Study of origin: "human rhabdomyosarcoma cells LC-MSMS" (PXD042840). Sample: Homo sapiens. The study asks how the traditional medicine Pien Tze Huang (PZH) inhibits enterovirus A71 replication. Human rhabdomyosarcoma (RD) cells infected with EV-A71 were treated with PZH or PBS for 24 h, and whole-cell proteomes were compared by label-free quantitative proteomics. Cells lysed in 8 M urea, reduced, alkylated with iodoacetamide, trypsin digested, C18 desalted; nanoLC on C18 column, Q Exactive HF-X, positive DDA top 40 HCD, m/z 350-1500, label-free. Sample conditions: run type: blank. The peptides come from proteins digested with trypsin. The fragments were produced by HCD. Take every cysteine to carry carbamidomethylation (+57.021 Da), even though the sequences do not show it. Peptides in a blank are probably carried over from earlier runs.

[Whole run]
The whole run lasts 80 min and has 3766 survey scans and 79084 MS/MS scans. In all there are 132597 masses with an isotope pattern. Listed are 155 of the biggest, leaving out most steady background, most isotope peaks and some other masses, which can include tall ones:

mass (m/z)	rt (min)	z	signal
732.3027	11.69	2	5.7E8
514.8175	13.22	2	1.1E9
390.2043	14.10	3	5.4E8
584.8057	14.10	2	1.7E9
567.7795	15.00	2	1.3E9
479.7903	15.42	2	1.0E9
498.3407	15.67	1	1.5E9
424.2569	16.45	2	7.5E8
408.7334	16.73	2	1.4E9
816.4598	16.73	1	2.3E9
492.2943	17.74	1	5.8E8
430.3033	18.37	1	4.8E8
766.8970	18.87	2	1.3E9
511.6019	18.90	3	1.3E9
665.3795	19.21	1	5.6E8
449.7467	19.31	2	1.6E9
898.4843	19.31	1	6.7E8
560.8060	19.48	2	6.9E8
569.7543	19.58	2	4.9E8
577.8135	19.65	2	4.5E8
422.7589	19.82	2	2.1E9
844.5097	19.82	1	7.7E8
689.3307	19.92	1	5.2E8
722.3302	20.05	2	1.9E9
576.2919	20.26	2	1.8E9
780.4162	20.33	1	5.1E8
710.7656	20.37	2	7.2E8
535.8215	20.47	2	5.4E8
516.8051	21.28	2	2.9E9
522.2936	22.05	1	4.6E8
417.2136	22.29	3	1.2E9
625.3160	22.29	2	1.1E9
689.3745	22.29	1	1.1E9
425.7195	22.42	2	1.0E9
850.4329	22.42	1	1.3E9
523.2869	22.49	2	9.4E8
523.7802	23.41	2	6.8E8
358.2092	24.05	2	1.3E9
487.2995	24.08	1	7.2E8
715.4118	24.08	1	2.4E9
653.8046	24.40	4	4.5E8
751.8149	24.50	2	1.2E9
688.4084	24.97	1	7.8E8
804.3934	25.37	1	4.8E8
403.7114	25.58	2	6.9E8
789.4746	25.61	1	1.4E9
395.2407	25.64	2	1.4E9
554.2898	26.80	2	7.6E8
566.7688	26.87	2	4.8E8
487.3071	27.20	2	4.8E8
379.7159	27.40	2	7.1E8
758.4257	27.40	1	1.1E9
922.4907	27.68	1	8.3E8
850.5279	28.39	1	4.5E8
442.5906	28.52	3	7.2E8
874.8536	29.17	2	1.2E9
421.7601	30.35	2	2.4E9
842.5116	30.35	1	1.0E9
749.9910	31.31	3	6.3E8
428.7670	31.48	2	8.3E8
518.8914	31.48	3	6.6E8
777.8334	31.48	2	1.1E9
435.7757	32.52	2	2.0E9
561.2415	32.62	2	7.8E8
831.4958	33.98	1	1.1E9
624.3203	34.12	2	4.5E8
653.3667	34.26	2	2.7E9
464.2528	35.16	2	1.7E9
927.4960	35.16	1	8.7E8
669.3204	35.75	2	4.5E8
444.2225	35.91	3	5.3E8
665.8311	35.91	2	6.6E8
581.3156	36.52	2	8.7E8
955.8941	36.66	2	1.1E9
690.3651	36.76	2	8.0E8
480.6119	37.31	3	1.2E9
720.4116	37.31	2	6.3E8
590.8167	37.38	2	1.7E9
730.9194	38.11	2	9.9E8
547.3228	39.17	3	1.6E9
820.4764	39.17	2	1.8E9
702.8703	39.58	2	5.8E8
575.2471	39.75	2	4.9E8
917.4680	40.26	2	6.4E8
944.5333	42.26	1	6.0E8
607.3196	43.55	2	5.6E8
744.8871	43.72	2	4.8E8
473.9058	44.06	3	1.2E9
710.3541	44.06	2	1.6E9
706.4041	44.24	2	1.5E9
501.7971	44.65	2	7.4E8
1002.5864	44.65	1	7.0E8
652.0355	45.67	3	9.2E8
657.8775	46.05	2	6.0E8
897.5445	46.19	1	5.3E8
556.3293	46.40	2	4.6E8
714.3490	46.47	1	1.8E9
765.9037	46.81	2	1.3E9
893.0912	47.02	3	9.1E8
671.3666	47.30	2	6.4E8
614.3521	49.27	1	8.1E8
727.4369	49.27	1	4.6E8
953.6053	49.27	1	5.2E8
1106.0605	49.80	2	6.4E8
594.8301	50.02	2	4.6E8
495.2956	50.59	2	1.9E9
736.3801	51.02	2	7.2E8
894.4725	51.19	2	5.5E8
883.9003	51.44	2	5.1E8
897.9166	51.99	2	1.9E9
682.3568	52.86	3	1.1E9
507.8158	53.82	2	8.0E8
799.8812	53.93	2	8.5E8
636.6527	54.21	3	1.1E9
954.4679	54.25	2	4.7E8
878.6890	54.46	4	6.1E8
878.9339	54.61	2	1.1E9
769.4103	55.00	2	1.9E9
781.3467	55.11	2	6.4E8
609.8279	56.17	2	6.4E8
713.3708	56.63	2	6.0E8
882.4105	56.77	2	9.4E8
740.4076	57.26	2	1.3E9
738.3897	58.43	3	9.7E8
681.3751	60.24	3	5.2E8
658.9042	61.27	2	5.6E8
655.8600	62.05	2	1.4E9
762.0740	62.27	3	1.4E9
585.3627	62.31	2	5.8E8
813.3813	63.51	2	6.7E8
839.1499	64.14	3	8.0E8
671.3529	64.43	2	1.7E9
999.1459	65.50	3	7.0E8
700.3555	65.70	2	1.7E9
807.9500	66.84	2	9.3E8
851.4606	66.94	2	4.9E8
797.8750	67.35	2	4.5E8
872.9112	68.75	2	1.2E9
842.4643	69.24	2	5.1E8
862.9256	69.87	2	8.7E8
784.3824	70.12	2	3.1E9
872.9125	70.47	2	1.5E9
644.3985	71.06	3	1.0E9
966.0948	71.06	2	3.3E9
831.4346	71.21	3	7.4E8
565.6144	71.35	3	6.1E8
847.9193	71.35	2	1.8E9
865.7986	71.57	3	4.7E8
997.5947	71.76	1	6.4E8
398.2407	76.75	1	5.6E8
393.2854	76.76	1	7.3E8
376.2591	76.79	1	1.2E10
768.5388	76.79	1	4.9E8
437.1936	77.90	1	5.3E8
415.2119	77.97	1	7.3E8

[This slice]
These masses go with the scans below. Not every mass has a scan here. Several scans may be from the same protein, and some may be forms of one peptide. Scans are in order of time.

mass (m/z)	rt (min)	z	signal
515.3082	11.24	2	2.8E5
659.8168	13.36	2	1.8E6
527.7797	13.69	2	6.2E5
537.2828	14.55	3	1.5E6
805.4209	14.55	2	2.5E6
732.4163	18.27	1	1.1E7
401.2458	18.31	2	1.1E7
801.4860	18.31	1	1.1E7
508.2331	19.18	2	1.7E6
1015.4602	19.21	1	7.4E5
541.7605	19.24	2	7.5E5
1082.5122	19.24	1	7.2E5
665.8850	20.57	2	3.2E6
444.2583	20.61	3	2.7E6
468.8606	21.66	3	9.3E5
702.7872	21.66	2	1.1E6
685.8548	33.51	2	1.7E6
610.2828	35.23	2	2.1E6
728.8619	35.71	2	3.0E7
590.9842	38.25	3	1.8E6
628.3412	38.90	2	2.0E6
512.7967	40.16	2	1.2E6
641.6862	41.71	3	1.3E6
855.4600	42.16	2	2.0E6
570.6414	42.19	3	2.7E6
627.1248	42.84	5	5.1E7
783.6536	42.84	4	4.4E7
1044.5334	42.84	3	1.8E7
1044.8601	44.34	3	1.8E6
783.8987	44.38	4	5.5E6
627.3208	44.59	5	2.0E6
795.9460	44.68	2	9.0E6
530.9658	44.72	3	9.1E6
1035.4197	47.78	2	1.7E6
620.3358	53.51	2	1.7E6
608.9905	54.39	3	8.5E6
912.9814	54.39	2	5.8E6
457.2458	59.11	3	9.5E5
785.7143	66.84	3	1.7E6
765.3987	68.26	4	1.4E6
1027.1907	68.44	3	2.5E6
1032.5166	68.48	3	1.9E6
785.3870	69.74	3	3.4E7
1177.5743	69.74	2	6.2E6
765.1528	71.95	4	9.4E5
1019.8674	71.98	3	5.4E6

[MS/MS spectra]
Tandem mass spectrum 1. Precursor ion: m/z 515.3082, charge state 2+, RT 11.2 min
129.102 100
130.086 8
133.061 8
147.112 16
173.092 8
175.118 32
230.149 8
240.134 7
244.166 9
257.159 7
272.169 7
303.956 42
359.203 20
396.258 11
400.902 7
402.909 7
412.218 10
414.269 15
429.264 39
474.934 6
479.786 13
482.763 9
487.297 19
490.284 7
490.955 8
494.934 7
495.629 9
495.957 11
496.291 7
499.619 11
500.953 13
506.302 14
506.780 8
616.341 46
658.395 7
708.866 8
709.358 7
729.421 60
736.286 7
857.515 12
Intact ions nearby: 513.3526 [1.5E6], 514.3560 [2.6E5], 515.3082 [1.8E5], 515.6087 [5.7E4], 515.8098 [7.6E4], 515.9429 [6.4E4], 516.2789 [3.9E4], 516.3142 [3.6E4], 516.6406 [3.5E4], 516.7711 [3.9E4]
Explained peaks: 729.421 [y6], 616.341 [y5], 429.264 [y7^2+], 175.118 [y1], 359.203 [y3], 487.297 [y4], 414.269 [b4], 506.302 [precursor-18^2+], 479.786 [y8^2+], 857.515 [y7], 396.258 [b4-18], 230.149 [int(TK)], 173.092 [b2]
Interpretation: ATKLEKPSR
Assignment confidence: 99%
Competing matches: n/a
From: Nitric oxide synthase-interacting protein (NOSIP, Q9Y314)

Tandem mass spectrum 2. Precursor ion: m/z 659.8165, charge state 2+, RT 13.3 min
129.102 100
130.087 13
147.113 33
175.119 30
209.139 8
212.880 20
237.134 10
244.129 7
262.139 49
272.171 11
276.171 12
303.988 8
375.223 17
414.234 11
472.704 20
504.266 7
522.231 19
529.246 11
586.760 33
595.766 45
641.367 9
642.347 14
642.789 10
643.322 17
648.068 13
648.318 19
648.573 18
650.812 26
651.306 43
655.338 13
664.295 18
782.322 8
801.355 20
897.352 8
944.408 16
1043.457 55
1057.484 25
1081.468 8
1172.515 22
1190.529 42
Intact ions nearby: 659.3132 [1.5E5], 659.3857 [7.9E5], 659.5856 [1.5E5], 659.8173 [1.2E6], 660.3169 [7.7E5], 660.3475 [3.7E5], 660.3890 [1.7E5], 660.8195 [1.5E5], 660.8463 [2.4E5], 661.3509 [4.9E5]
Explained peaks: 129.102 [y1-18], 1043.457 [y9], 262.139 [y2], 595.766 [y10^2+], 651.306 [precursor-17^2+], 1190.529 [y10], 586.760 [b10^2+], 147.113 [y1], 650.812 [precursor-18^2+], 1057.484 [b9], 1172.515 [b10], 472.704 [b8^2+], 801.355 [y6], 522.231 [y9^2+], 664.295 [y5], 375.223 [y3], 944.408 [b8], 655.338 [b6], 130.087 [y1-17], 276.171 [b2], 529.246 [b9^2+], 504.266 [y4], 244.129 [y2-18]
Interpretation: KFGGQHCEIDK
Assignment confidence: 99%
Competing matches: n/a
From: Urokinase-type plasminogen activator (PLAU, P00749)

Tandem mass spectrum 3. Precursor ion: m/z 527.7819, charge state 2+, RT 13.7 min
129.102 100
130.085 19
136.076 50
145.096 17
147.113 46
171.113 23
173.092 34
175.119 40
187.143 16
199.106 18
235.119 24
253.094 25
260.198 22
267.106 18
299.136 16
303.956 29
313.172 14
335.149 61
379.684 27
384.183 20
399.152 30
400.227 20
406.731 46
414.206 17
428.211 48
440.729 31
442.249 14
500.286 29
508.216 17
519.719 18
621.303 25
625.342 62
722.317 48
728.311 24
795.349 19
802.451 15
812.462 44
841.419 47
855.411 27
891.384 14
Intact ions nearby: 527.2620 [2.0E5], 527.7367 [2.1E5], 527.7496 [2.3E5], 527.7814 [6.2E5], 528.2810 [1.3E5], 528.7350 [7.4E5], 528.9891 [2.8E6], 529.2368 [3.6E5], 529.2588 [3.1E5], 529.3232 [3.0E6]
Explained peaks: 129.102 [y1-18], 147.113 [y1], 253.094 [b2], 260.198 [y2], 795.349 [b7], 130.085 [y1-17], 802.451 [y7]
Interpretation: HDGKDEIIK
Assignment confidence: 90%
Competing matches: n/a
From: Cytoplasmic FMR1-interacting protein 1 (CYFIP1, Q7L576)

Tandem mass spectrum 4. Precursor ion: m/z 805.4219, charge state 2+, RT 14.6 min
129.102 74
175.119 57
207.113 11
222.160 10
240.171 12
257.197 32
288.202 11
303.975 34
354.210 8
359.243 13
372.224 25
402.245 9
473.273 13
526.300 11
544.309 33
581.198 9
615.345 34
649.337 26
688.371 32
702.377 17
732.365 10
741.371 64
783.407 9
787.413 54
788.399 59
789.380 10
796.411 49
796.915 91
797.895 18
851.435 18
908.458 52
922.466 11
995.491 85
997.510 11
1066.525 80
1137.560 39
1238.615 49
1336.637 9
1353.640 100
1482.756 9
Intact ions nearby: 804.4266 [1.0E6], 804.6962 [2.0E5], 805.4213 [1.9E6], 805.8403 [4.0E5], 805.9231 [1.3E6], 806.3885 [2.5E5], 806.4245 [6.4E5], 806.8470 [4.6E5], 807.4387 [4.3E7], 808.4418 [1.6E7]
Explained peaks: 1353.640 [y13], 796.915 [precursor-18^2+ M+1], 995.491 [y9], 1066.525 [y10], 741.371 [y14^2+], 175.119 [y1], 908.458 [y8], 796.411 [precursor-18^2+], 1238.615 [y12], 1137.560 [y11], 615.345 [b6], 544.309 [b5], 688.371 [y6], 257.197 [b2], 372.224 [b3], 851.435 [y7], 702.377 [b7], 473.273 [b4], 240.171 [b2-17], 922.466 [b9], 526.300 [b5-18], 288.202 [y2], 732.365 [y14-18^2+], 402.245 [y3], 354.210 [b3-18]
Interpretation: KKDTAASGYGTQNIR
Assignment confidence: 99%
Competing matches: n/a
From: Nitric oxide synthase-interacting protein (NOSIP, Q9Y314)

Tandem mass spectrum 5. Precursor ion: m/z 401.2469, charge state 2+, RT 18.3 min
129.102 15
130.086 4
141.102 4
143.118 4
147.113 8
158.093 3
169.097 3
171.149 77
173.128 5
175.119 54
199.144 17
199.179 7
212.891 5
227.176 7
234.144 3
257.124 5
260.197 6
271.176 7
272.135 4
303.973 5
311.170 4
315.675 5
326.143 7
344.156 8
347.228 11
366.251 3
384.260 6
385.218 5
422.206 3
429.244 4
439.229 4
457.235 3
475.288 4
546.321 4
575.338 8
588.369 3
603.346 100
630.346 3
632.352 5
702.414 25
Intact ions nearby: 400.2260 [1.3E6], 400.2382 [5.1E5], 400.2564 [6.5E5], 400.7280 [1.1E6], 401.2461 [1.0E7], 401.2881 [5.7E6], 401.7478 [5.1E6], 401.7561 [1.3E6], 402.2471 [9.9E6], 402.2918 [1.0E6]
Explained peaks: 603.346 [y6], 171.149 [a2], 702.414 [y7], 199.144 [b2], 129.102 [y1-18], 347.228 [y3], 344.156 [int(GAQS)], 147.113 [y1], 260.197 [y2], 257.124 [int(GAQ)], 546.321 [y5], 130.086 [y1-17], 475.288 [y4]
Interpretation: VVGAQSLK
Assignment confidence: 99%
Competing matches: n/a
From: 6-phosphogluconate dehydrogenase, decarboxylating (PGD, P52209)

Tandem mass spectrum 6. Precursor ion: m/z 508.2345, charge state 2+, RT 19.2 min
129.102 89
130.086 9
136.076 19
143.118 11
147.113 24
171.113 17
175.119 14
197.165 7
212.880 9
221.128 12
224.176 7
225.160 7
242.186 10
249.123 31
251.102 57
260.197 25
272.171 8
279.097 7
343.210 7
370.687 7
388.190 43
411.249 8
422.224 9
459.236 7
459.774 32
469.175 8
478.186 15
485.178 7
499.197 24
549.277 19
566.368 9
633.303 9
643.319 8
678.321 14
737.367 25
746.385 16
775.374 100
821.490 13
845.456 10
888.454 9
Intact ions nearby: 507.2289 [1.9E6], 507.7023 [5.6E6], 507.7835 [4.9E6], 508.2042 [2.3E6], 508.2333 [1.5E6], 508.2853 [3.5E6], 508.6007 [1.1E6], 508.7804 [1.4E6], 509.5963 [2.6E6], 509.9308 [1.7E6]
Explained peaks: 129.102 [y1-18], 251.102 [a2], 737.367 [y7], 147.113 [y1], 136.076 [imm. Y], 633.303 [y6-17], 130.086 [y1-17], 422.224 [y4], 279.097 [b2]
Interpretation: DYSDITSSK
Assignment confidence: 90%
Competing matches: n/a
From: Transcription initiation factor IIE subunit beta (GTF2E2, P29084)

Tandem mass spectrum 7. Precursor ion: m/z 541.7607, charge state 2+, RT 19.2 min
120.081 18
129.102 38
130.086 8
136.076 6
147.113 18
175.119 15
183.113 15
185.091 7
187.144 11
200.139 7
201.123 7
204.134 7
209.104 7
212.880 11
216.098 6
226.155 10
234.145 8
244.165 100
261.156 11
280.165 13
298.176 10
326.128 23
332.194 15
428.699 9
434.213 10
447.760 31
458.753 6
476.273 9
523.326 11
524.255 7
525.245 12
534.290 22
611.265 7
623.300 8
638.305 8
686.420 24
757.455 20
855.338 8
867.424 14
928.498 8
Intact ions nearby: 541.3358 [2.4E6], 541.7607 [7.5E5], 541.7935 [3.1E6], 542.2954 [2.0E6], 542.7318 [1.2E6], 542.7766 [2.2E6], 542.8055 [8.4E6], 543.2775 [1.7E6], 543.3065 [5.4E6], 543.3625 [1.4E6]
Explained peaks: 129.102 [y1-18], 147.113 [y1], 120.081 [imm. F], 867.424 [y8], 261.156 [y2], 434.213 [y8^2+], 623.300 [y6], 130.086 [y1-17], 216.098 [b2]
Interpretation: TNPFSSSTNK
Assignment confidence: 90%
Competing matches: n/a
From: Protein SDA1 homolog (SDAD1, Q9NVU7)
Another precursor seems to contribute: MGHAGAIIAGGK (2+), giving 204.134 [y2], 326.128 [b3], 332.194 [y4], 638.305 [b7], 686.420 [y8], 757.455 [y9]

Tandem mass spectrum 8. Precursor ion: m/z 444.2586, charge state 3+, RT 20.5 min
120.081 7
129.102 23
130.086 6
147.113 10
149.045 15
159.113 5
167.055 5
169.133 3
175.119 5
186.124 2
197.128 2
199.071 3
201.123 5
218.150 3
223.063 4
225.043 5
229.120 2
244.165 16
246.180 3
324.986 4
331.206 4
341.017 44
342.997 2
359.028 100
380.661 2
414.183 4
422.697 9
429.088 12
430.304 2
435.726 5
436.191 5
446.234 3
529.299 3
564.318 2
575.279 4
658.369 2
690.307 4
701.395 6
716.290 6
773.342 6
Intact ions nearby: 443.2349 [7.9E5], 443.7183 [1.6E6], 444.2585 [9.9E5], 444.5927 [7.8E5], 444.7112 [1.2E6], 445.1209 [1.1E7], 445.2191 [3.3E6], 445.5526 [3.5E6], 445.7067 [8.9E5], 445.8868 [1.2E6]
Explained peaks: 129.102 [y1-18], 147.113 [y1], 130.086 [y1-17], 246.180 [y2], 186.124 [b2], 564.318 [y10-18^2+], 430.304 [y4]
Interpretation: GKESEKELALVK
Assignment confidence: 90%
Competing matches: n/a
From: Cation-dependent mannose-6-phosphate receptor (M6PR, P20645)

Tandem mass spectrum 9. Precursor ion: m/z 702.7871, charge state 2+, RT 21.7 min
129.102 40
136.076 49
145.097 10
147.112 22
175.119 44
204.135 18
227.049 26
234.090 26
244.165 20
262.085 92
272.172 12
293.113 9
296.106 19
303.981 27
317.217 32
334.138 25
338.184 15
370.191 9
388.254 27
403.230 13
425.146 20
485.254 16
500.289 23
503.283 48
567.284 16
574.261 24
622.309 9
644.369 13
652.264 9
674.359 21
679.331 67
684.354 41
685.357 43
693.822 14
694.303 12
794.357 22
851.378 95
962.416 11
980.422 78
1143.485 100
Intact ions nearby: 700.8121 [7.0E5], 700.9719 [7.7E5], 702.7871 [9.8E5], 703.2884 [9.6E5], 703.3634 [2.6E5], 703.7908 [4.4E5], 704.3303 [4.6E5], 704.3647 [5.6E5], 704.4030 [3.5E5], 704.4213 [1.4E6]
Explained peaks: 1143.485 [y9], 851.378 [y7], 262.085 [b2], 980.422 [y8], 679.331 [y5], 136.076 [imm. Y], 175.119 [y1], 234.090 [a2], 794.357 [y6], 425.146 [b3], 485.254 [y3], 338.184 [y2], 962.416 [y8-18], 652.264 [y10^2+], 293.113 [int(YE)], 622.309 [y4]
Interpretation: TCYEGN[Deamidated]GHFYR
Assignment confidence: 99%
Competing matches: n/a
From: Urokinase-type plasminogen activator (PLAU, P00749)

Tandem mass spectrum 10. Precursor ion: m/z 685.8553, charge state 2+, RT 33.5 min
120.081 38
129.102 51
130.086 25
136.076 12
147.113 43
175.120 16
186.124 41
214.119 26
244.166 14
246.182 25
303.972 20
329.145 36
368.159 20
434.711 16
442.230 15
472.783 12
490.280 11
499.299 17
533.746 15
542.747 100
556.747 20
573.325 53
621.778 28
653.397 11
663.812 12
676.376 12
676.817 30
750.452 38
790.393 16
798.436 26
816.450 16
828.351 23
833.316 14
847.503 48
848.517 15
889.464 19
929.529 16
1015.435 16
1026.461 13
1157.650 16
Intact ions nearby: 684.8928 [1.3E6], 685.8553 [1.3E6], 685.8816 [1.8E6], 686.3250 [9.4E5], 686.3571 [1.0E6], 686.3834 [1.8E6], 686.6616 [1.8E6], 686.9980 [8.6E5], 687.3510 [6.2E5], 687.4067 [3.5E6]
Explained peaks: 129.102 [y1-18], 147.113 [y1], 120.081 [imm. F], 246.182 [y2], 130.086 [y1-17], 828.351 [b7], 1026.461 [b9], 490.280 [y9^2+]
Interpretation: FEDHEGLPTVVK
Assignment confidence: 90%
Competing matches: n/a
From: Cysteine--tRNA ligase, cytoplasmic (CARS1, P49589)

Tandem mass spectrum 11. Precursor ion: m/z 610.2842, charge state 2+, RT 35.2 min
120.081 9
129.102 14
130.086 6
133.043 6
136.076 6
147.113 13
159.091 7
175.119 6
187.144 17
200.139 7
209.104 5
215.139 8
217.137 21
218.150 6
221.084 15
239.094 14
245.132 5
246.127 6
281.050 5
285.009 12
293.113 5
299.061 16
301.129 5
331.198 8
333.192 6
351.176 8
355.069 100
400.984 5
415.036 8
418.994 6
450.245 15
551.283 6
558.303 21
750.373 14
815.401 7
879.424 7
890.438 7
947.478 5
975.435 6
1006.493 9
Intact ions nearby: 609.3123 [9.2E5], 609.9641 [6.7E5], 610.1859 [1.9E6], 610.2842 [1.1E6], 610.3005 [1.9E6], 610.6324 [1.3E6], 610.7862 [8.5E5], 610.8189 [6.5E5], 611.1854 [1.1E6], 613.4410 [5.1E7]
Explained peaks: 217.137 [a2], 558.303 [y4], 129.102 [y1-18], 147.113 [y1], 159.091 [imm. W], 815.401 [y7], 133.043 [imm. C(cam)], 975.435 [y8], 333.192 [y2], 130.086 [y1-17], 245.132 [b2]
Interpretation: MLCAADPQWK
Assignment confidence: 99%
Competing matches: n/a
From: Urokinase-type plasminogen activator (PLAU, P00749)

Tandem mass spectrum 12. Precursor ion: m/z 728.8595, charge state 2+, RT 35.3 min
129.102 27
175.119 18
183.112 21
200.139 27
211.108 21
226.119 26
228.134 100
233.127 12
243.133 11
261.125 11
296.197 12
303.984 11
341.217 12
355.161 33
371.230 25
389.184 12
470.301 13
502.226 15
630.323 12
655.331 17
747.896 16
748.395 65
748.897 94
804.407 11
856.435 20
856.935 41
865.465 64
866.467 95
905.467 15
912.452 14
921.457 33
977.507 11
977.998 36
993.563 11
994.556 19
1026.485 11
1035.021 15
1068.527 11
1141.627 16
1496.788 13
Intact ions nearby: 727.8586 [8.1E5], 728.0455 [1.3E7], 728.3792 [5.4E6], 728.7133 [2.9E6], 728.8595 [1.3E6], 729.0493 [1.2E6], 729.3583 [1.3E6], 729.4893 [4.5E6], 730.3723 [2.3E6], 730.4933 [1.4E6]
Explained peaks: 129.102 [y1-18], 905.467 [y8], 233.127 [a2], 389.184 [b3], 1068.527 [y9], 261.125 [b2]
Interpretation: PYQYPALTPEQK + a sodium ion in place of a proton (+21.982 Da) (site open)
Assignment confidence: 35%
Competing matches: n/a
From: Fructose-bisphosphate aldolase A (ALDOA, P04075), if the peptide is right

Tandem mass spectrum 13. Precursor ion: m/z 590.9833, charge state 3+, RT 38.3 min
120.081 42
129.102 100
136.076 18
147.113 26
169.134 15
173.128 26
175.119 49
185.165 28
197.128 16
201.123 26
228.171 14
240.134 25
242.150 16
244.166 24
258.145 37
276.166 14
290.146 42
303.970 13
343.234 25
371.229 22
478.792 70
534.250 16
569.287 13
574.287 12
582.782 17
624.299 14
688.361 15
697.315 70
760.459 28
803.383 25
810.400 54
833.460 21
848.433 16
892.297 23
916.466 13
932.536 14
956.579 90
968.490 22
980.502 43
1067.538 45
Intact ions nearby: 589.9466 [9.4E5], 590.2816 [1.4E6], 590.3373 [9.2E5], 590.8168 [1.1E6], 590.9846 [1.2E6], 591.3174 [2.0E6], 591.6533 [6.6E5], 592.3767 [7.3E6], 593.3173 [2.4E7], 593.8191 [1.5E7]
Explained peaks: 175.119 [y1], 803.383 [y6], 136.076 [imm. Y], 242.150 [b3], 688.361 [y5], 916.466 [y7]
Interpretation: GAIVHYTILN[Deamidated]NHVYR
Assignment confidence: 75%
Competing matches: n/a
From: Protein O-glucosyltransferase 3 (POGLUT3, Q7Z4H8), if the peptide is right

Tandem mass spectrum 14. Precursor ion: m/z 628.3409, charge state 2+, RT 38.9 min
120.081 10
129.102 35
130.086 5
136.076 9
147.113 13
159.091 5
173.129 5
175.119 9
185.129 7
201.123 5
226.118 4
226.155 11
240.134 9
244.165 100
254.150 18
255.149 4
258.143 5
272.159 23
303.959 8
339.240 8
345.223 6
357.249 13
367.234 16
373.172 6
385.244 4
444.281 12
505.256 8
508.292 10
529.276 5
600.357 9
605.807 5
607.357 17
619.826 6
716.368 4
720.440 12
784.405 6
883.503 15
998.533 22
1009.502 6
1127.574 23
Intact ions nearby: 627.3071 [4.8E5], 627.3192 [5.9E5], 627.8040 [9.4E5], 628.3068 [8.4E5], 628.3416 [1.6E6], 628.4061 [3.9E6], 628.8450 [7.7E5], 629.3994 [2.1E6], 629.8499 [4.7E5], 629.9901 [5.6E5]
Explained peaks: 1127.574 [y9], 998.533 [y8], 607.357 [y5], 883.503 [y7], 720.440 [y6], 508.292 [y4], 175.119 [y1], 240.134 [b2-18], 136.076 [imm. Y], 619.826 [precursor-17^2+], 345.223 [y3], 373.172 [b3], 258.143 [b2]
Interpretation: KEDYIVYLGR
Assignment confidence: 99%
Competing matches: n/a
From: Urokinase-type plasminogen activator (PLAU, P00749)

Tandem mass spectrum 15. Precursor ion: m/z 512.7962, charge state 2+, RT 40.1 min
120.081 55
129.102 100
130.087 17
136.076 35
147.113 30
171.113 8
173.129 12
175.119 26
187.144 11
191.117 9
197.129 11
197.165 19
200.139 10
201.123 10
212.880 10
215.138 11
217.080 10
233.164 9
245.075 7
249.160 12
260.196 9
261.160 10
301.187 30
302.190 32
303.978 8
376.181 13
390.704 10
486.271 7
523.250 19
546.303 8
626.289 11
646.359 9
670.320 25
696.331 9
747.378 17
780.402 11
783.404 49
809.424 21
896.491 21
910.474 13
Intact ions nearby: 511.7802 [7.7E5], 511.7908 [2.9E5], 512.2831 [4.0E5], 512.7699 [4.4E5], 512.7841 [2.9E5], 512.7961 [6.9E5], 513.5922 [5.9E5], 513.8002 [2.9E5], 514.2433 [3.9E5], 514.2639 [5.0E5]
Explained peaks: 129.102 [y1-18], 120.081 [imm. F], 783.404 [y6], 147.113 [y1], 670.320 [y5], 896.491 [y7], 523.250 [y4], 130.087 [y1-17], 376.181 [y3]
Interpretation: KILFFNDK
Assignment confidence: 99%
Competing matches: n/a
From: Transcription initiation factor IIE subunit beta (GTF2E2, P29084)

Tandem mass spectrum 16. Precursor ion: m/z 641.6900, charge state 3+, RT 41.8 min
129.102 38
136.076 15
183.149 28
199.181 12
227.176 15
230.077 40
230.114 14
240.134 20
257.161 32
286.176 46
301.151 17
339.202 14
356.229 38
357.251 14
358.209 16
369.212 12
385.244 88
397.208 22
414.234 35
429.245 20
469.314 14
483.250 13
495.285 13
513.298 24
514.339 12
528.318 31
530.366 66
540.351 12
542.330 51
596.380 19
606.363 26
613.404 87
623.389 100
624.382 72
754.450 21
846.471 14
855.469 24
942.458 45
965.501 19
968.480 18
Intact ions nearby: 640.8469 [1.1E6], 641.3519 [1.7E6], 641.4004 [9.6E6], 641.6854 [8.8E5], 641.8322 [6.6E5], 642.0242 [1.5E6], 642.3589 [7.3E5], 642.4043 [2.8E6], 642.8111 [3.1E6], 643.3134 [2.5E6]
Explained peaks: 129.102 [y1-18], 754.450 [y8], 369.212 [y8-17^2+]
Interpretation: KGVHCVMSLGVPGPATLAK with an M+1 precursor
Assignment confidence: 60%
Competing matches: n/a
From: FLYWCH family member 2 (FLYWCH2, Q96CP2), if the peptide is right

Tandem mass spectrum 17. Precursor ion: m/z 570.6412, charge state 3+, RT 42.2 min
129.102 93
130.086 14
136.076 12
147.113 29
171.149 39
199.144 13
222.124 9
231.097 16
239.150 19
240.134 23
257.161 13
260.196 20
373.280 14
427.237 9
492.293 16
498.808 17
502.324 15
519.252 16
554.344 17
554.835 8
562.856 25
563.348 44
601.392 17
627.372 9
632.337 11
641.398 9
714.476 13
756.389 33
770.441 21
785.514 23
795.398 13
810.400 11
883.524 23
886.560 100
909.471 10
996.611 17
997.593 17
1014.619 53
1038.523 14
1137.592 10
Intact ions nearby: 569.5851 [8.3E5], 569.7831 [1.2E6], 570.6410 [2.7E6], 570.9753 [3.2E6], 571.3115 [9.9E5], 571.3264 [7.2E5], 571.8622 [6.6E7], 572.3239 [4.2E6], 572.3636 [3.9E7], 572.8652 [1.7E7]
Explained peaks: 171.149 [a2], 756.389 [y14^2+], 519.252 [y5], 1038.523 [y9], 795.398 [y7], 199.144 [b2], 136.076 [imm. Y], 632.337 [y6], 1137.592 [y10]
Interpretation: VVSSSIVDKYIGESAR
Assignment confidence: 90%
Competing matches: n/a
From: 26S proteasome regulatory subunit 10B (PSMC6, P62333)

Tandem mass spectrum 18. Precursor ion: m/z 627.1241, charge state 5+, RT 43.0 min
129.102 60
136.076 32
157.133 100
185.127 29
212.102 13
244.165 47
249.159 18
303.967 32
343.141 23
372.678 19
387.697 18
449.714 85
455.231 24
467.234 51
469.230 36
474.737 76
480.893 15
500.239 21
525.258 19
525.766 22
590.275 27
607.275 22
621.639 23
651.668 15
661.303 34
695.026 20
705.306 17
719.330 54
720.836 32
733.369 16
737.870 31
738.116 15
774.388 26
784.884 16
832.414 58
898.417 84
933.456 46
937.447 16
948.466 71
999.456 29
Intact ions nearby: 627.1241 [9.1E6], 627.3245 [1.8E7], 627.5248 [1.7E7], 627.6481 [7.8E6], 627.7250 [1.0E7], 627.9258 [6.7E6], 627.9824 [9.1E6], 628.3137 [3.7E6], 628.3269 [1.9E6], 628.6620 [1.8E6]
Explained peaks: 157.133 [a2], 449.714 [y8^2+], 898.417 [y8], 129.102 [y1-18], 832.414 [y15-18^2+], 244.165 [a3], 469.230 [b8^2+], 661.303 [b6], 136.076 [imm. Y], 720.836 [y13^2+], 999.456 [y9], 185.127 [b2], 774.388 [b7], 343.141 [int(PNM)], 607.275 [y5], 525.766 [b9^2+], 500.239 [y9^2+], 372.678 [y6^2+], 387.697 [b7^2+], 937.447 [b8], 784.884 [y14^2+], 651.668 [y18^3+], 480.893 [y13^3+], 212.102 [int(PN)]
Interpretation: ALSDHHIYLEGTLLKPNMVTPGHACTQK
Assignment confidence: 90%
Competing matches: n/a
From: Fructose-bisphosphate aldolase A (ALDOA, P04075)

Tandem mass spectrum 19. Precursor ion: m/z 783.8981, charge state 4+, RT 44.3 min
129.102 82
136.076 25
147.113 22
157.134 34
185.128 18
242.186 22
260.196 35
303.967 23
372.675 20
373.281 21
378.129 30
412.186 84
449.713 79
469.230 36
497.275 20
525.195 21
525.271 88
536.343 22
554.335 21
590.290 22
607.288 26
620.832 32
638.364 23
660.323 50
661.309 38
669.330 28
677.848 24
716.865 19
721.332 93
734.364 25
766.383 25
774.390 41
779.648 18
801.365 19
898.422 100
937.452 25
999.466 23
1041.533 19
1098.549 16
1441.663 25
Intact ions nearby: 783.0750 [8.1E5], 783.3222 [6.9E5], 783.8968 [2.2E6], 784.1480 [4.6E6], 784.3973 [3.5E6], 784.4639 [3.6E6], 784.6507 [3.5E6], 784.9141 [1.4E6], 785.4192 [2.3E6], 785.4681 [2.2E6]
Against scan 18, this peptide measures about 0.98 Da heavier. Recurring here: scan 18's b7, b8, b8^2+, y5, y6^2+, y8, y8^2+ and y9. Moved by the same mass, divided by the ion's charge: that scan's y13^2+ to 721.332.
Explained peaks: 898.422 [y8], 721.332 [y13^2+], 129.102 [y1-18], 449.713 [y8^2+], 660.323 [b12-18^2+], 774.390 [b7], 661.309 [b6], 469.230 [b8^2+], 157.134 [a2], 669.330 [b12^2+], 607.288 [y5], 937.452 [b8], 1441.663 [y13], 136.076 [imm. Y], 999.466 [y9], 590.290 [b10^2+], 242.186 [int(LK)], 147.113 [y1], 372.675 [y6^2+], 801.365 [y7], 716.865 [b13-18^2+], 185.128 [b2], 779.648 [precursor-17^4+]
Interpretation: ALSDHHIYLEGTLLKPN[Deamidated]MVTPGHACTQK
Assignment confidence: 95%
Competing matches: n/a
From: Fructose-bisphosphate aldolase A (ALDOA, P04075)

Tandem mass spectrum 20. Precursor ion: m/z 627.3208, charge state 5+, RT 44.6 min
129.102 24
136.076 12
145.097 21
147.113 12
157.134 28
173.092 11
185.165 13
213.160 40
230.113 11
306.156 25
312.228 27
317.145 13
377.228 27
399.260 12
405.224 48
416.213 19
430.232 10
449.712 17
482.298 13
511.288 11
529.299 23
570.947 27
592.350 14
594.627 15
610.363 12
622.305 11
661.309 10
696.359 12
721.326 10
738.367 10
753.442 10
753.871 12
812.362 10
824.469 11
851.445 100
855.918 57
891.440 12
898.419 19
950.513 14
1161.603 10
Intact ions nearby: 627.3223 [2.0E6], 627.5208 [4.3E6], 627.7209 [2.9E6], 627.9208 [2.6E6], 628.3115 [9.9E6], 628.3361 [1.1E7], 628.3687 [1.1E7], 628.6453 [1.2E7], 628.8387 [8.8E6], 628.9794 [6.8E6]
Same neutral mass as scan 19, at another charge and at about the same time. Recurring here: scan 19's b6, y1, y8, y8^2+ and y13^2+.
Explained peaks: 157.134 [a2], 129.102 [y1-18], 898.419 [y8], 449.712 [y8^2+], 147.113 [y1], 136.076 [imm. Y], 661.309 [b6], 721.326 [y13^2+]
Interpretation: ALSDHHIYLEGTLLKPN[Deamidated]MVTPGHACTQK
Assignment confidence: 50%
Competing matches: n/a
From: Fructose-bisphosphate aldolase A (ALDOA, P04075), if the peptide is right

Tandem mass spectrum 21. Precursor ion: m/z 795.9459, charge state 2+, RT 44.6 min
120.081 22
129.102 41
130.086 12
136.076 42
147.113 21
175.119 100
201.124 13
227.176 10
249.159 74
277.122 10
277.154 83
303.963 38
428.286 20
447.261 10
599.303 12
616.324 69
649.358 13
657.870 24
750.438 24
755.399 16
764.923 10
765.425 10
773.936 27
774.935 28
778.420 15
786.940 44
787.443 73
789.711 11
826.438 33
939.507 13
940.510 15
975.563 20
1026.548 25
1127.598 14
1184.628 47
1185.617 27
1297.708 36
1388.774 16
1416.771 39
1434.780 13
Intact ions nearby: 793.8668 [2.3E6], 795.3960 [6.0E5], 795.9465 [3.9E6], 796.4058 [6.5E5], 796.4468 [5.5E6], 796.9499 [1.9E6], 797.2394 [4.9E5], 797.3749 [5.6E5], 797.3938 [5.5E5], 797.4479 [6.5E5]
Explained peaks: 175.119 [y1], 277.154 [b2], 249.159 [a2], 787.443 [precursor-18^2+ M+1], 616.324 [y5], 1184.628 [y11-17], 786.940 [precursor-18^2+], 136.076 [imm. Y], 1416.771 [b13], 1297.708 [y12-17], 826.438 [y7-17], 1026.548 [y9-17], 657.870 [y12^2+], 975.563 [b9], 1388.774 [a13], 755.399 [y6-17], 1127.598 [y10-17], 649.358 [y12-17^2+], 201.124 [int(SL)], 599.303 [y5-17], 227.176 [int(LL)], 447.261 [b4]
Interpretation: YLLGTSLARPCIAR
Assignment confidence: 90%
Competing matches: n/a
From: Argininosuccinate synthase (ASS1, P00966)

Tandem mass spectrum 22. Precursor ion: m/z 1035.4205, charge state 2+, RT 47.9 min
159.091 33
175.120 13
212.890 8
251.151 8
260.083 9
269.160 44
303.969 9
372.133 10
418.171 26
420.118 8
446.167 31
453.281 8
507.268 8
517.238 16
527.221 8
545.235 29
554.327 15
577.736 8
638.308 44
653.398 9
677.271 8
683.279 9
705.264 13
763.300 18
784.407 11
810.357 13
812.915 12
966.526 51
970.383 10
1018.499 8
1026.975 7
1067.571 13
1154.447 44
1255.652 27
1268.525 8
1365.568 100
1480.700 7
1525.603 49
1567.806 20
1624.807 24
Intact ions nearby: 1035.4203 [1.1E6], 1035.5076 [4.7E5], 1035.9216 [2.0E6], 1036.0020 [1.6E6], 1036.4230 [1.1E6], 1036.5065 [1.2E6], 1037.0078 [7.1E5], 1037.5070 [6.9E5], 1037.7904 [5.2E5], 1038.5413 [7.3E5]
Explained peaks: 1365.568 [y12], 1525.603 [y13], 638.308 [y5], 159.091 [imm. W], 446.167 [b4], 545.235 [b5], 418.171 [a4], 763.300 [y13^2+], 517.238 [a5], 705.264 [b6], 810.357 [y7], 175.120 [y1], 970.383 [y8], 372.133 [int(CPN)], 683.279 [y12^2+], 260.083 [b3], 420.118 [int(SCGN[Deamidated])], 527.221 [b5-18], 1268.525 [y11], 577.736 [y10^2+], 507.268 [y4], 677.271 [a6]
Interpretation: SGDWVCPNPSCGN[Deamidated]MNFAR
Assignment confidence: 98%
Competing matches: n/a
From: TATA-binding protein-associated factor 2N (TAF15, Q92804)

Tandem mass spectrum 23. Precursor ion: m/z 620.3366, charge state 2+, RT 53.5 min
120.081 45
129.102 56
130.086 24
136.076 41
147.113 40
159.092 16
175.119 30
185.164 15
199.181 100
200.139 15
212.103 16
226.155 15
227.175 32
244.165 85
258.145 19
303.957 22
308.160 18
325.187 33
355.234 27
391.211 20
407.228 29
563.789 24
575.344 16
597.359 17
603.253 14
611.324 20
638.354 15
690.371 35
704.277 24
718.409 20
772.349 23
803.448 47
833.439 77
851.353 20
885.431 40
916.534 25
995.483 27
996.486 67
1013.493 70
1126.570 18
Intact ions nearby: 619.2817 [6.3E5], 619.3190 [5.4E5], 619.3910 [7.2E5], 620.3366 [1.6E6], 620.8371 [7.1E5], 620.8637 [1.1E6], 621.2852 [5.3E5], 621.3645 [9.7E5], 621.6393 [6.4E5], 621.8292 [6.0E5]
Explained peaks: 199.181 [a2], 244.165 [y2], 833.439 [b7], 1013.493 [y8], 129.102 [y1-18], 136.076 [imm. Y], 147.113 [y1], 885.431 [y7], 227.175 [b2], 407.228 [y3], 355.234 [b3], 995.483 [y8-18], 130.086 [y1-17], 563.789 [y9^2+], 772.349 [y6], 718.409 [b6], 611.324 [precursor-18^2+], 1126.570 [y9], 226.155 [y2-18]
Interpretation: IIQLLDDYPK with a sodium ion in place of a proton (+21.982 Da) (unlocalised)
Assignment confidence: 90%
Competing matches: n/a
From: Large ribosomal subunit protein uL10 (RPLP0, P05388) (or a close relative)

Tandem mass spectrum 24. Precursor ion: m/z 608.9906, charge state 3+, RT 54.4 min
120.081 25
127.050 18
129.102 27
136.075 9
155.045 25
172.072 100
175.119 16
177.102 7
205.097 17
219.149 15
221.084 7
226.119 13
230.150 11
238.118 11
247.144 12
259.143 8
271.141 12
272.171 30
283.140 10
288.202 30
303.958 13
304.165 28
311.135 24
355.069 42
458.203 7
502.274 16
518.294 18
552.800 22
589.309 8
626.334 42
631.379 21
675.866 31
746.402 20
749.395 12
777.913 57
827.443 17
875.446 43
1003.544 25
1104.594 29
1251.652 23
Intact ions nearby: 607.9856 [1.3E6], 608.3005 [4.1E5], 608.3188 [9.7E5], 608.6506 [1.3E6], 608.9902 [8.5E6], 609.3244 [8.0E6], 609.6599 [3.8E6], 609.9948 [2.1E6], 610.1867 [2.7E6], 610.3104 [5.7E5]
Explained peaks: 172.072 [b2], 777.913 [y13^2+], 875.446 [y7], 626.334 [y10^2+], 675.866 [y11^2+], 288.202 [y2], 1104.594 [y9], 304.165 [int(VGF)], 155.045 [b2-17], 120.081 [imm. F], 1003.544 [y8], 311.135 [b4-17], 1251.652 [y10], 552.800 [y9^2+], 631.379 [y5], 746.402 [y6], 518.294 [y4], 827.443 [y14^2+], 205.097 [int(GF)], 175.119 [y1], 502.274 [y8^2+], 219.149 [int(FV-28)], 749.395 [y12^2+], 247.144 [int(FV)], 271.141 [b3], 230.150 [int(TK)], 177.102 [int(GF-28)], 458.203 [b5-17]
Interpretation: GNVGFVFTKEDLTEIR
Assignment confidence: 99%
Competing matches: n/a
From: Large ribosomal subunit protein uL10 (RPLP0, P05388) (or a close relative)

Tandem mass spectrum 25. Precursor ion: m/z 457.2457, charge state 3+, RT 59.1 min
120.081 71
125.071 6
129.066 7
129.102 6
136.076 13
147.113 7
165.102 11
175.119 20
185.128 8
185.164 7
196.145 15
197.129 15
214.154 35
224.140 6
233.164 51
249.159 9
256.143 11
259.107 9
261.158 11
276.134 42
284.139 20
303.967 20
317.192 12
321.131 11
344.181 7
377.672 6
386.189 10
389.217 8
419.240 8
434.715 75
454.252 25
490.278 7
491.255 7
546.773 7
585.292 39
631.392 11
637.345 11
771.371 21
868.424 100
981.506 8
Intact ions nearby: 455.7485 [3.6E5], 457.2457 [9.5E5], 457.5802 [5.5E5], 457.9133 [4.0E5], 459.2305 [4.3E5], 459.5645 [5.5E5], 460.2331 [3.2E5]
Explained peaks: 868.424 [y7], 434.715 [y7^2+], 120.081 [imm. F], 233.164 [a2], 276.134 [int(FQ)], 585.292 [y5], 454.252 [y4], 771.371 [y6], 175.119 [y1], 284.139 [int(PW)], 317.192 [y3], 256.143 [int(PW-28)], 261.158 [b2], 386.189 [y6^2+], 389.217 [b3], 981.506 [y8], 546.773 [y9-17^2+], 491.255 [y8^2+], 377.672 [y6-17^2+]
Interpretation: IFQIPWMHAAR
Assignment confidence: 99%
Competing matches: n/a
From: Interferon regulatory factor 2 (IRF2, P14316)

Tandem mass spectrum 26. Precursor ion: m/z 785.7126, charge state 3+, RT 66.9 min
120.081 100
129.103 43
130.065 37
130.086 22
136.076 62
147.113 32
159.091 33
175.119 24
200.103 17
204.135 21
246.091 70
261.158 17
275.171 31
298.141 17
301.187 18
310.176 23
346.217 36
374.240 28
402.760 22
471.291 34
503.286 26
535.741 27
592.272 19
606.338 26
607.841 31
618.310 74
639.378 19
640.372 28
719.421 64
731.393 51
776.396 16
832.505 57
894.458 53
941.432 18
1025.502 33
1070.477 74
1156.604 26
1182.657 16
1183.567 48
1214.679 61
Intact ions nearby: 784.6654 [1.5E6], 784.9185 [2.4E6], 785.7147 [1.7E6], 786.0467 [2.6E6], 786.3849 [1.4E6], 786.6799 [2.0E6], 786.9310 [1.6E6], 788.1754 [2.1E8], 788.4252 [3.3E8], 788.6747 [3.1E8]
Explained peaks: 120.081 [imm. F], 618.310 [y6], 1070.477 [b10], 136.076 [imm. Y], 894.458 [y8], 731.393 [y7], 1183.567 [b11], 129.103 [y1-18], 1025.502 [y9], 147.113 [y1], 275.171 [y3], 374.240 [y4], 535.741 [b10^2+], 503.286 [y5], 130.086 [y1-17], 204.135 [y2], 941.432 [b9], 261.158 [int(LF)]
Interpretation: DGTTHQTSLELFMYLN[Deamidated]EVAGK
Assignment confidence: 99%
Competing matches: n/a
From: Argininosuccinate synthase (ASS1, P00966)

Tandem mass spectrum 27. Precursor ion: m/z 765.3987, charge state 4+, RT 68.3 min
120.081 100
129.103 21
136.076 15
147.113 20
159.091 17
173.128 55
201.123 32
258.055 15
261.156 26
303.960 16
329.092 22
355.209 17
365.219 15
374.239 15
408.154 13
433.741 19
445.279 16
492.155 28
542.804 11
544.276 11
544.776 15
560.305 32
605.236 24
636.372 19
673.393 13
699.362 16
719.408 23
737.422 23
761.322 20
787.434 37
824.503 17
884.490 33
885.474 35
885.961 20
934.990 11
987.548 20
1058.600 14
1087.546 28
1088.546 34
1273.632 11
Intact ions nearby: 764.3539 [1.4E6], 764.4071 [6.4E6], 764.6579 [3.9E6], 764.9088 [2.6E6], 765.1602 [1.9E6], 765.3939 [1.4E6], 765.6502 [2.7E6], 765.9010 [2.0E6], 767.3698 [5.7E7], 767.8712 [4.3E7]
Explained peaks: 120.081 [imm. F], 173.128 [a2], 787.434 [y7], 201.123 [b2], 560.305 [y5], 261.156 [y2], 129.103 [y1-18], 147.113 [y1], 987.548 [y9], 445.279 [y4], 365.219 [int(VPPA)], 374.239 [y3], 673.393 [y6]
Interpretation: TVPPAVTGITFLSGGQSEEEASINLN[Deamidated]AINK
Assignment confidence: 90%
Competing matches: n/a
From: Fructose-bisphosphate aldolase A (ALDOA, P04075)

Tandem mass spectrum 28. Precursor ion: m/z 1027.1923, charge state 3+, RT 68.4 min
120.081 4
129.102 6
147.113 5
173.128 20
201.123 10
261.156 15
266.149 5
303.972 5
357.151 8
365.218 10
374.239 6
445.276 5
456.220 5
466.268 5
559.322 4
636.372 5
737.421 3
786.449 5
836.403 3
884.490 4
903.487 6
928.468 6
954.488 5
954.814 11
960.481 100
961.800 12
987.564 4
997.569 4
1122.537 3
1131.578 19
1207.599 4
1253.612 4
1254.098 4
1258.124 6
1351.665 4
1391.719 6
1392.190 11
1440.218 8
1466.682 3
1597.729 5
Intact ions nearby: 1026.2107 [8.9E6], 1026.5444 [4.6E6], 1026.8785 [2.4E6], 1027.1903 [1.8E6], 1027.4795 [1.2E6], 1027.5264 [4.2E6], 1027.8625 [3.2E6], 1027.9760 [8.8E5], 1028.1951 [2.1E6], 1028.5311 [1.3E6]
Explained peaks: 960.481 [y28^3+], 173.128 [a2], 261.156 [y2], 365.218 [int(VPPA)], 201.123 [b2], 1440.218 [y28^2+], 1391.719 [y27^2+], 1258.124 [y24^2+], 374.239 [y3], 129.102 [y1-18], 445.276 [y4], 266.149 [int(PPA)], 147.113 [y1], 786.449 [y7], 466.268 [b5], 559.322 [y5], 1207.599 [y23^2+], 120.081 [imm. F], 1122.537 [y21^2+], 1466.682 [y13]
Interpretation: TVPPAVTGITFLSGGQSEEEASINLNAINK with a sodium ion in place of a proton (+21.982 Da); the site is not settled
Assignment confidence: 40%
Competing matches: n/a
From: Fructose-bisphosphate aldolase A (ALDOA, P04075), if the peptide is right

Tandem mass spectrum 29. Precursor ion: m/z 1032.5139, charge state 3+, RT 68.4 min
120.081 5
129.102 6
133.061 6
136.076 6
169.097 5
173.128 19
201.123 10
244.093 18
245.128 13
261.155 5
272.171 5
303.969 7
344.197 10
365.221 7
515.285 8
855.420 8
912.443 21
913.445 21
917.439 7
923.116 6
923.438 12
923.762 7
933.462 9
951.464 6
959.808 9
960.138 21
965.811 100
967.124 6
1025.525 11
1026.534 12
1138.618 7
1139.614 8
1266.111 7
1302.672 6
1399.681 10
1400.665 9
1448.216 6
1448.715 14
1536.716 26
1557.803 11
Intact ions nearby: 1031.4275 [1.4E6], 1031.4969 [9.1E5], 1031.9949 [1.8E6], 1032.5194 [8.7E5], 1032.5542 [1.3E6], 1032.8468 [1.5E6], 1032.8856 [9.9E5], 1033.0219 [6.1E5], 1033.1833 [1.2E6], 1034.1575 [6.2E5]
Explained peaks: 965.811 [y28^3+], 173.128 [a2], 1448.715 [y28^2+ M+1], 1399.681 [y27^2+], 201.123 [b2], 933.462 [y27^3+], 1266.111 [y24^2+], 129.102 [y1-18], 1448.216 [y28^2+], 120.081 [imm. F], 261.155 [y2]
Interpretation: TVPPAVTGITFLSGGQSEEEASINLNAINK with a calcium ion in place of two protons (+37.947 Da); the site is not settled
Assignment confidence: 40%
Competing matches: n/a
From: Fructose-bisphosphate aldolase A (ALDOA, P04075), if the peptide is right

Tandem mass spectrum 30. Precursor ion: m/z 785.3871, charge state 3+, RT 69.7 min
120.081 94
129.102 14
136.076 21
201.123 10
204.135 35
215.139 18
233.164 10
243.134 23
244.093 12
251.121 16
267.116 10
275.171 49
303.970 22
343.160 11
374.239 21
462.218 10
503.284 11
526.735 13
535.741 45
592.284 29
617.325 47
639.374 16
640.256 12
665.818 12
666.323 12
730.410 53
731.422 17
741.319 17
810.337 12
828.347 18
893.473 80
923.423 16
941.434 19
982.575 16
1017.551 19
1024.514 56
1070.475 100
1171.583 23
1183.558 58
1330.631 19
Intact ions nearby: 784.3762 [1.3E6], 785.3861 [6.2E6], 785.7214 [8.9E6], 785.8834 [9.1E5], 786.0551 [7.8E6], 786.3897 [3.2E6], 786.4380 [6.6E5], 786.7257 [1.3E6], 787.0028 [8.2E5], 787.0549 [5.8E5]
Against scan 26, this peptide measures about 0.98 Da lighter. The peaks in common include that scan's b9, b10, b10^2+, b11, y2, y3, y4 and y5. Shifted by that mass: scan 26's y6 to 617.325, y7 to 730.410, y8 to 893.473, y9 to 1024.514.
Explained peaks: 1070.475 [b10], 120.081 [imm. F], 893.473 [y8], 1183.558 [b11], 1024.514 [y9], 730.410 [y7], 275.171 [y3], 617.325 [y6], 535.741 [b10^2+], 204.135 [y2], 592.284 [b11^2+], 1171.583 [y10], 243.134 [int(LE)], 136.076 [imm. Y], 374.239 [y4], 1330.631 [b12], 941.434 [b9], 215.139 [int(LE-28)], 828.347 [b8], 741.319 [b7], 923.423 [b9-18], 129.102 [y1-18], 526.735 [b10-18^2+], 666.323 [b12^2+ M+1], 665.818 [b12^2+], 810.337 [b8-18], 244.093 [int(NE)], 503.284 [y5], 343.160 [int(NEV)], 462.218 [b9-18^2+], 201.123 [int(SL)]
Interpretation: DGTTHQTSLELFMYLNEVAGK
Assignment confidence: 99%
Competing matches: n/a
From: Argininosuccinate synthase (ASS1, P00966)

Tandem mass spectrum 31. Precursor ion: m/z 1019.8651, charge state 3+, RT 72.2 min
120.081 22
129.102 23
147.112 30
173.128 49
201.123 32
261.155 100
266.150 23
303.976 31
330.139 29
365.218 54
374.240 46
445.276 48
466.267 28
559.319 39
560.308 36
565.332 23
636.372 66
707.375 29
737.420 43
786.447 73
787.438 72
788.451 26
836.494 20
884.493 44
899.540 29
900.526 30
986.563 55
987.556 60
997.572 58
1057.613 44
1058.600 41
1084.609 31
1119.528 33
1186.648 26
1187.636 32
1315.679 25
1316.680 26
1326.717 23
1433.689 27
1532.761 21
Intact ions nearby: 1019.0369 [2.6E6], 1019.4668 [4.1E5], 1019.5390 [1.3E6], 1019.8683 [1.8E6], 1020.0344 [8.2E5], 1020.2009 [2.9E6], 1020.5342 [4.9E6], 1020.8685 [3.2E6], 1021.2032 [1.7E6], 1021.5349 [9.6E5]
Against scan 27, this peptide measures about 0.99 Da lighter. Recurring here: that scan's b2, y1, y2, y3 and y4. Shifted by that mass: that scan's y5 to 559.319, y7 to 786.447, y9 to 986.563.
Explained peaks: 261.155 [y2], 786.447 [y7], 986.563 [y9], 365.218 [int(VPPA)], 173.128 [a2], 445.276 [y4], 374.240 [y3], 1057.613 [y10], 559.319 [y5], 201.123 [b2], 1084.609 [b11], 147.112 [y1], 330.139 [int(SGGQ)], 899.540 [y8], 466.267 [b5], 1186.648 [y11], 1316.680 [y12 M+1], 1315.679 [y12], 129.102 [y1-18], 565.332 [b6], 266.150 [int(PPA)], 120.081 [imm. F], 836.494 [b9]
Interpretation: TVPPAVTGITFLSGGQSEEEASINLNAINK
Assignment confidence: 99%
Competing matches: n/a
From: Fructose-bisphosphate aldolase A (ALDOA, P04075)

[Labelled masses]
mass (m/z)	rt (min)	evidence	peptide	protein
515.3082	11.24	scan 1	ATKLEKPSR	NOSIP
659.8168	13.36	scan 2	KFGGQHCEIDK	PLAU
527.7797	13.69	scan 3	HDGKDEIIK	CYFIP1
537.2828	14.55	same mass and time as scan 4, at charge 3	KKDTAASGYGTQNIR	NOSIP
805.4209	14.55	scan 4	KKDTAASGYGTQNIR	NOSIP
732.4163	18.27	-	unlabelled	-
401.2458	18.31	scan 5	VVGAQSLK	PGD
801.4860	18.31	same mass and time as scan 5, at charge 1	VVGAQSLK	PGD
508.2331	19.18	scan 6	DYSDITSSK	GTF2E2
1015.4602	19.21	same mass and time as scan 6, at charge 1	DYSDITSSK	GTF2E2
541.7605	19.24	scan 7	TNPFSSSTNK	SDAD1
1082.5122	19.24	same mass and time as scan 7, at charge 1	TNPFSSSTNK	SDAD1
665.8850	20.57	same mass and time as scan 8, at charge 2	GKESEKELALVK	M6PR
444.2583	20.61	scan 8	GKESEKELALVK	M6PR
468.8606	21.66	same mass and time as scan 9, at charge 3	TCYEGN[Deamidated]GHFYR	PLAU
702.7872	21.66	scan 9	TCYEGN[Deamidated]GHFYR	PLAU
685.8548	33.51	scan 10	FEDHEGLPTVVK	CARS1
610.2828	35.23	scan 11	MLCAADPQWK	PLAU
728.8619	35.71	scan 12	PYQYPALTPEQK and a sodium ion in place of a proton (+21.982 Da), position not fixed by the fragments (only a guess)	ALDOA, if the peptide is right
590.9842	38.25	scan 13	GAIVHYTILN[Deamidated]NHVYR (uncertain)	POGLUT3, if the peptide is right
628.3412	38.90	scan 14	KEDYIVYLGR	PLAU
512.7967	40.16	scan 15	KILFFNDK	GTF2E2
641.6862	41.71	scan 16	KGVHCVMSLGVPGPATLAK with an M+1 precursor (uncertain)	FLYWCH2, if the peptide is right
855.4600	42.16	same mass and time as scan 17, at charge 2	VVSSSIVDKYIGESAR	PSMC6
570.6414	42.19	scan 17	VVSSSIVDKYIGESAR	PSMC6
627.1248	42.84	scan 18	ALSDHHIYLEGTLLKPNMVTPGHACTQK	ALDOA
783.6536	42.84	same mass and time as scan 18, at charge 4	ALSDHHIYLEGTLLKPNMVTPGHACTQK	ALDOA
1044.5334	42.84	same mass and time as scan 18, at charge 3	ALSDHHIYLEGTLLKPNMVTPGHACTQK	ALDOA
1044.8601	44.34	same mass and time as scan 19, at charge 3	ALSDHHIYLEGTLLKPN[Deamidated]MVTPGHACTQK	ALDOA
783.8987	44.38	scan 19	ALSDHHIYLEGTLLKPN[Deamidated]MVTPGHACTQK	ALDOA
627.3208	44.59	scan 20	ALSDHHIYLEGTLLKPN[Deamidated]MVTPGHACTQK (uncertain)	ALDOA, if the peptide is right
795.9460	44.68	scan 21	YLLGTSLARPCIAR	ASS1
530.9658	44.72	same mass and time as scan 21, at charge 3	YLLGTSLARPCIAR	ASS1
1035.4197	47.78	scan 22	SGDWVCPNPSCGN[Deamidated]MNFAR	TAF15
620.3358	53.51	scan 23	IIQLLDDYPK and a sodium ion in place of a proton (+21.982 Da), position not fixed by the fragments	RPLP0 (or a close relative)
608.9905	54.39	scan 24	GNVGFVFTKEDLTEIR	RPLP0 (or a close relative)
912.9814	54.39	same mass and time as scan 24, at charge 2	GNVGFVFTKEDLTEIR	RPLP0 (or a close relative)
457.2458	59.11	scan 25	IFQIPWMHAAR	IRF2
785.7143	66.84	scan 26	DGTTHQTSLELFMYLN[Deamidated]EVAGK	ASS1
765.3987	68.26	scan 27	TVPPAVTGITFLSGGQSEEEASINLN[Deamidated]AINK	ALDOA
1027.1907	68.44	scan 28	TVPPAVTGITFLSGGQSEEEASINLNAINK with a sodium ion in place of a proton (+21.982 Da) (unlocalised) (only a guess)	ALDOA, if the peptide is right
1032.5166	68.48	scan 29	TVPPAVTGITFLSGGQSEEEASINLNAINK + a calcium ion in place of two protons (+37.947 Da) (site open) (only a guess)	ALDOA, if the peptide is right
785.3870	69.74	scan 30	DGTTHQTSLELFMYLNEVAGK	ASS1
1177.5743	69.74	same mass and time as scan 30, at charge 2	DGTTHQTSLELFMYLNEVAGK	ASS1
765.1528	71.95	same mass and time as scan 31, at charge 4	TVPPAVTGITFLSGGQSEEEASINLNAINK	ALDOA
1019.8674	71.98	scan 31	TVPPAVTGITFLSGGQSEEEASINLNAINK	ALDOA

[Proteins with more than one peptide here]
- Scans 1 and 4: 2 peptides of Nitric oxide synthase-interacting protein (NOSIP, Q9Y314). These scans cover residues 20-34 and 173-181 of its 301 residues.
- Scans 2, 9, 11 and 14: 4 peptides of Urokinase-type plasminogen activator (PLAU, P00749). These scans cover residues 56-66, 69-79, 232-241 and 359-368 of its 431 residues.
- Scans 6 and 15: 2 peptides of Transcription initiation factor IIE subunit beta (GTF2E2, P29084). These scans cover residues 199-206 and 283-291 of its 291 residues.
- Scans 18, 19, 27 and 31: 2 peptides of Fructose-bisphosphate aldolase A (ALDOA, P04075). These scans cover residues 216-243 and 260-289 of its 364 residues. Scans 12, 20, 28 and 29 may belong here too.
- Scans 21, 26 and 30: 2 peptides of Argininosuccinate synthase (ASS1, P00966). These scans cover residues 87-100 and 240-260 of its 412 residues.
- Scans 23 and 24: 2 peptides of Large ribosomal subunit protein uL10 (RPLP0, P05388). These scans cover residues 17-26 and 84-99 of its 317 residues. Each could also come from a close relative.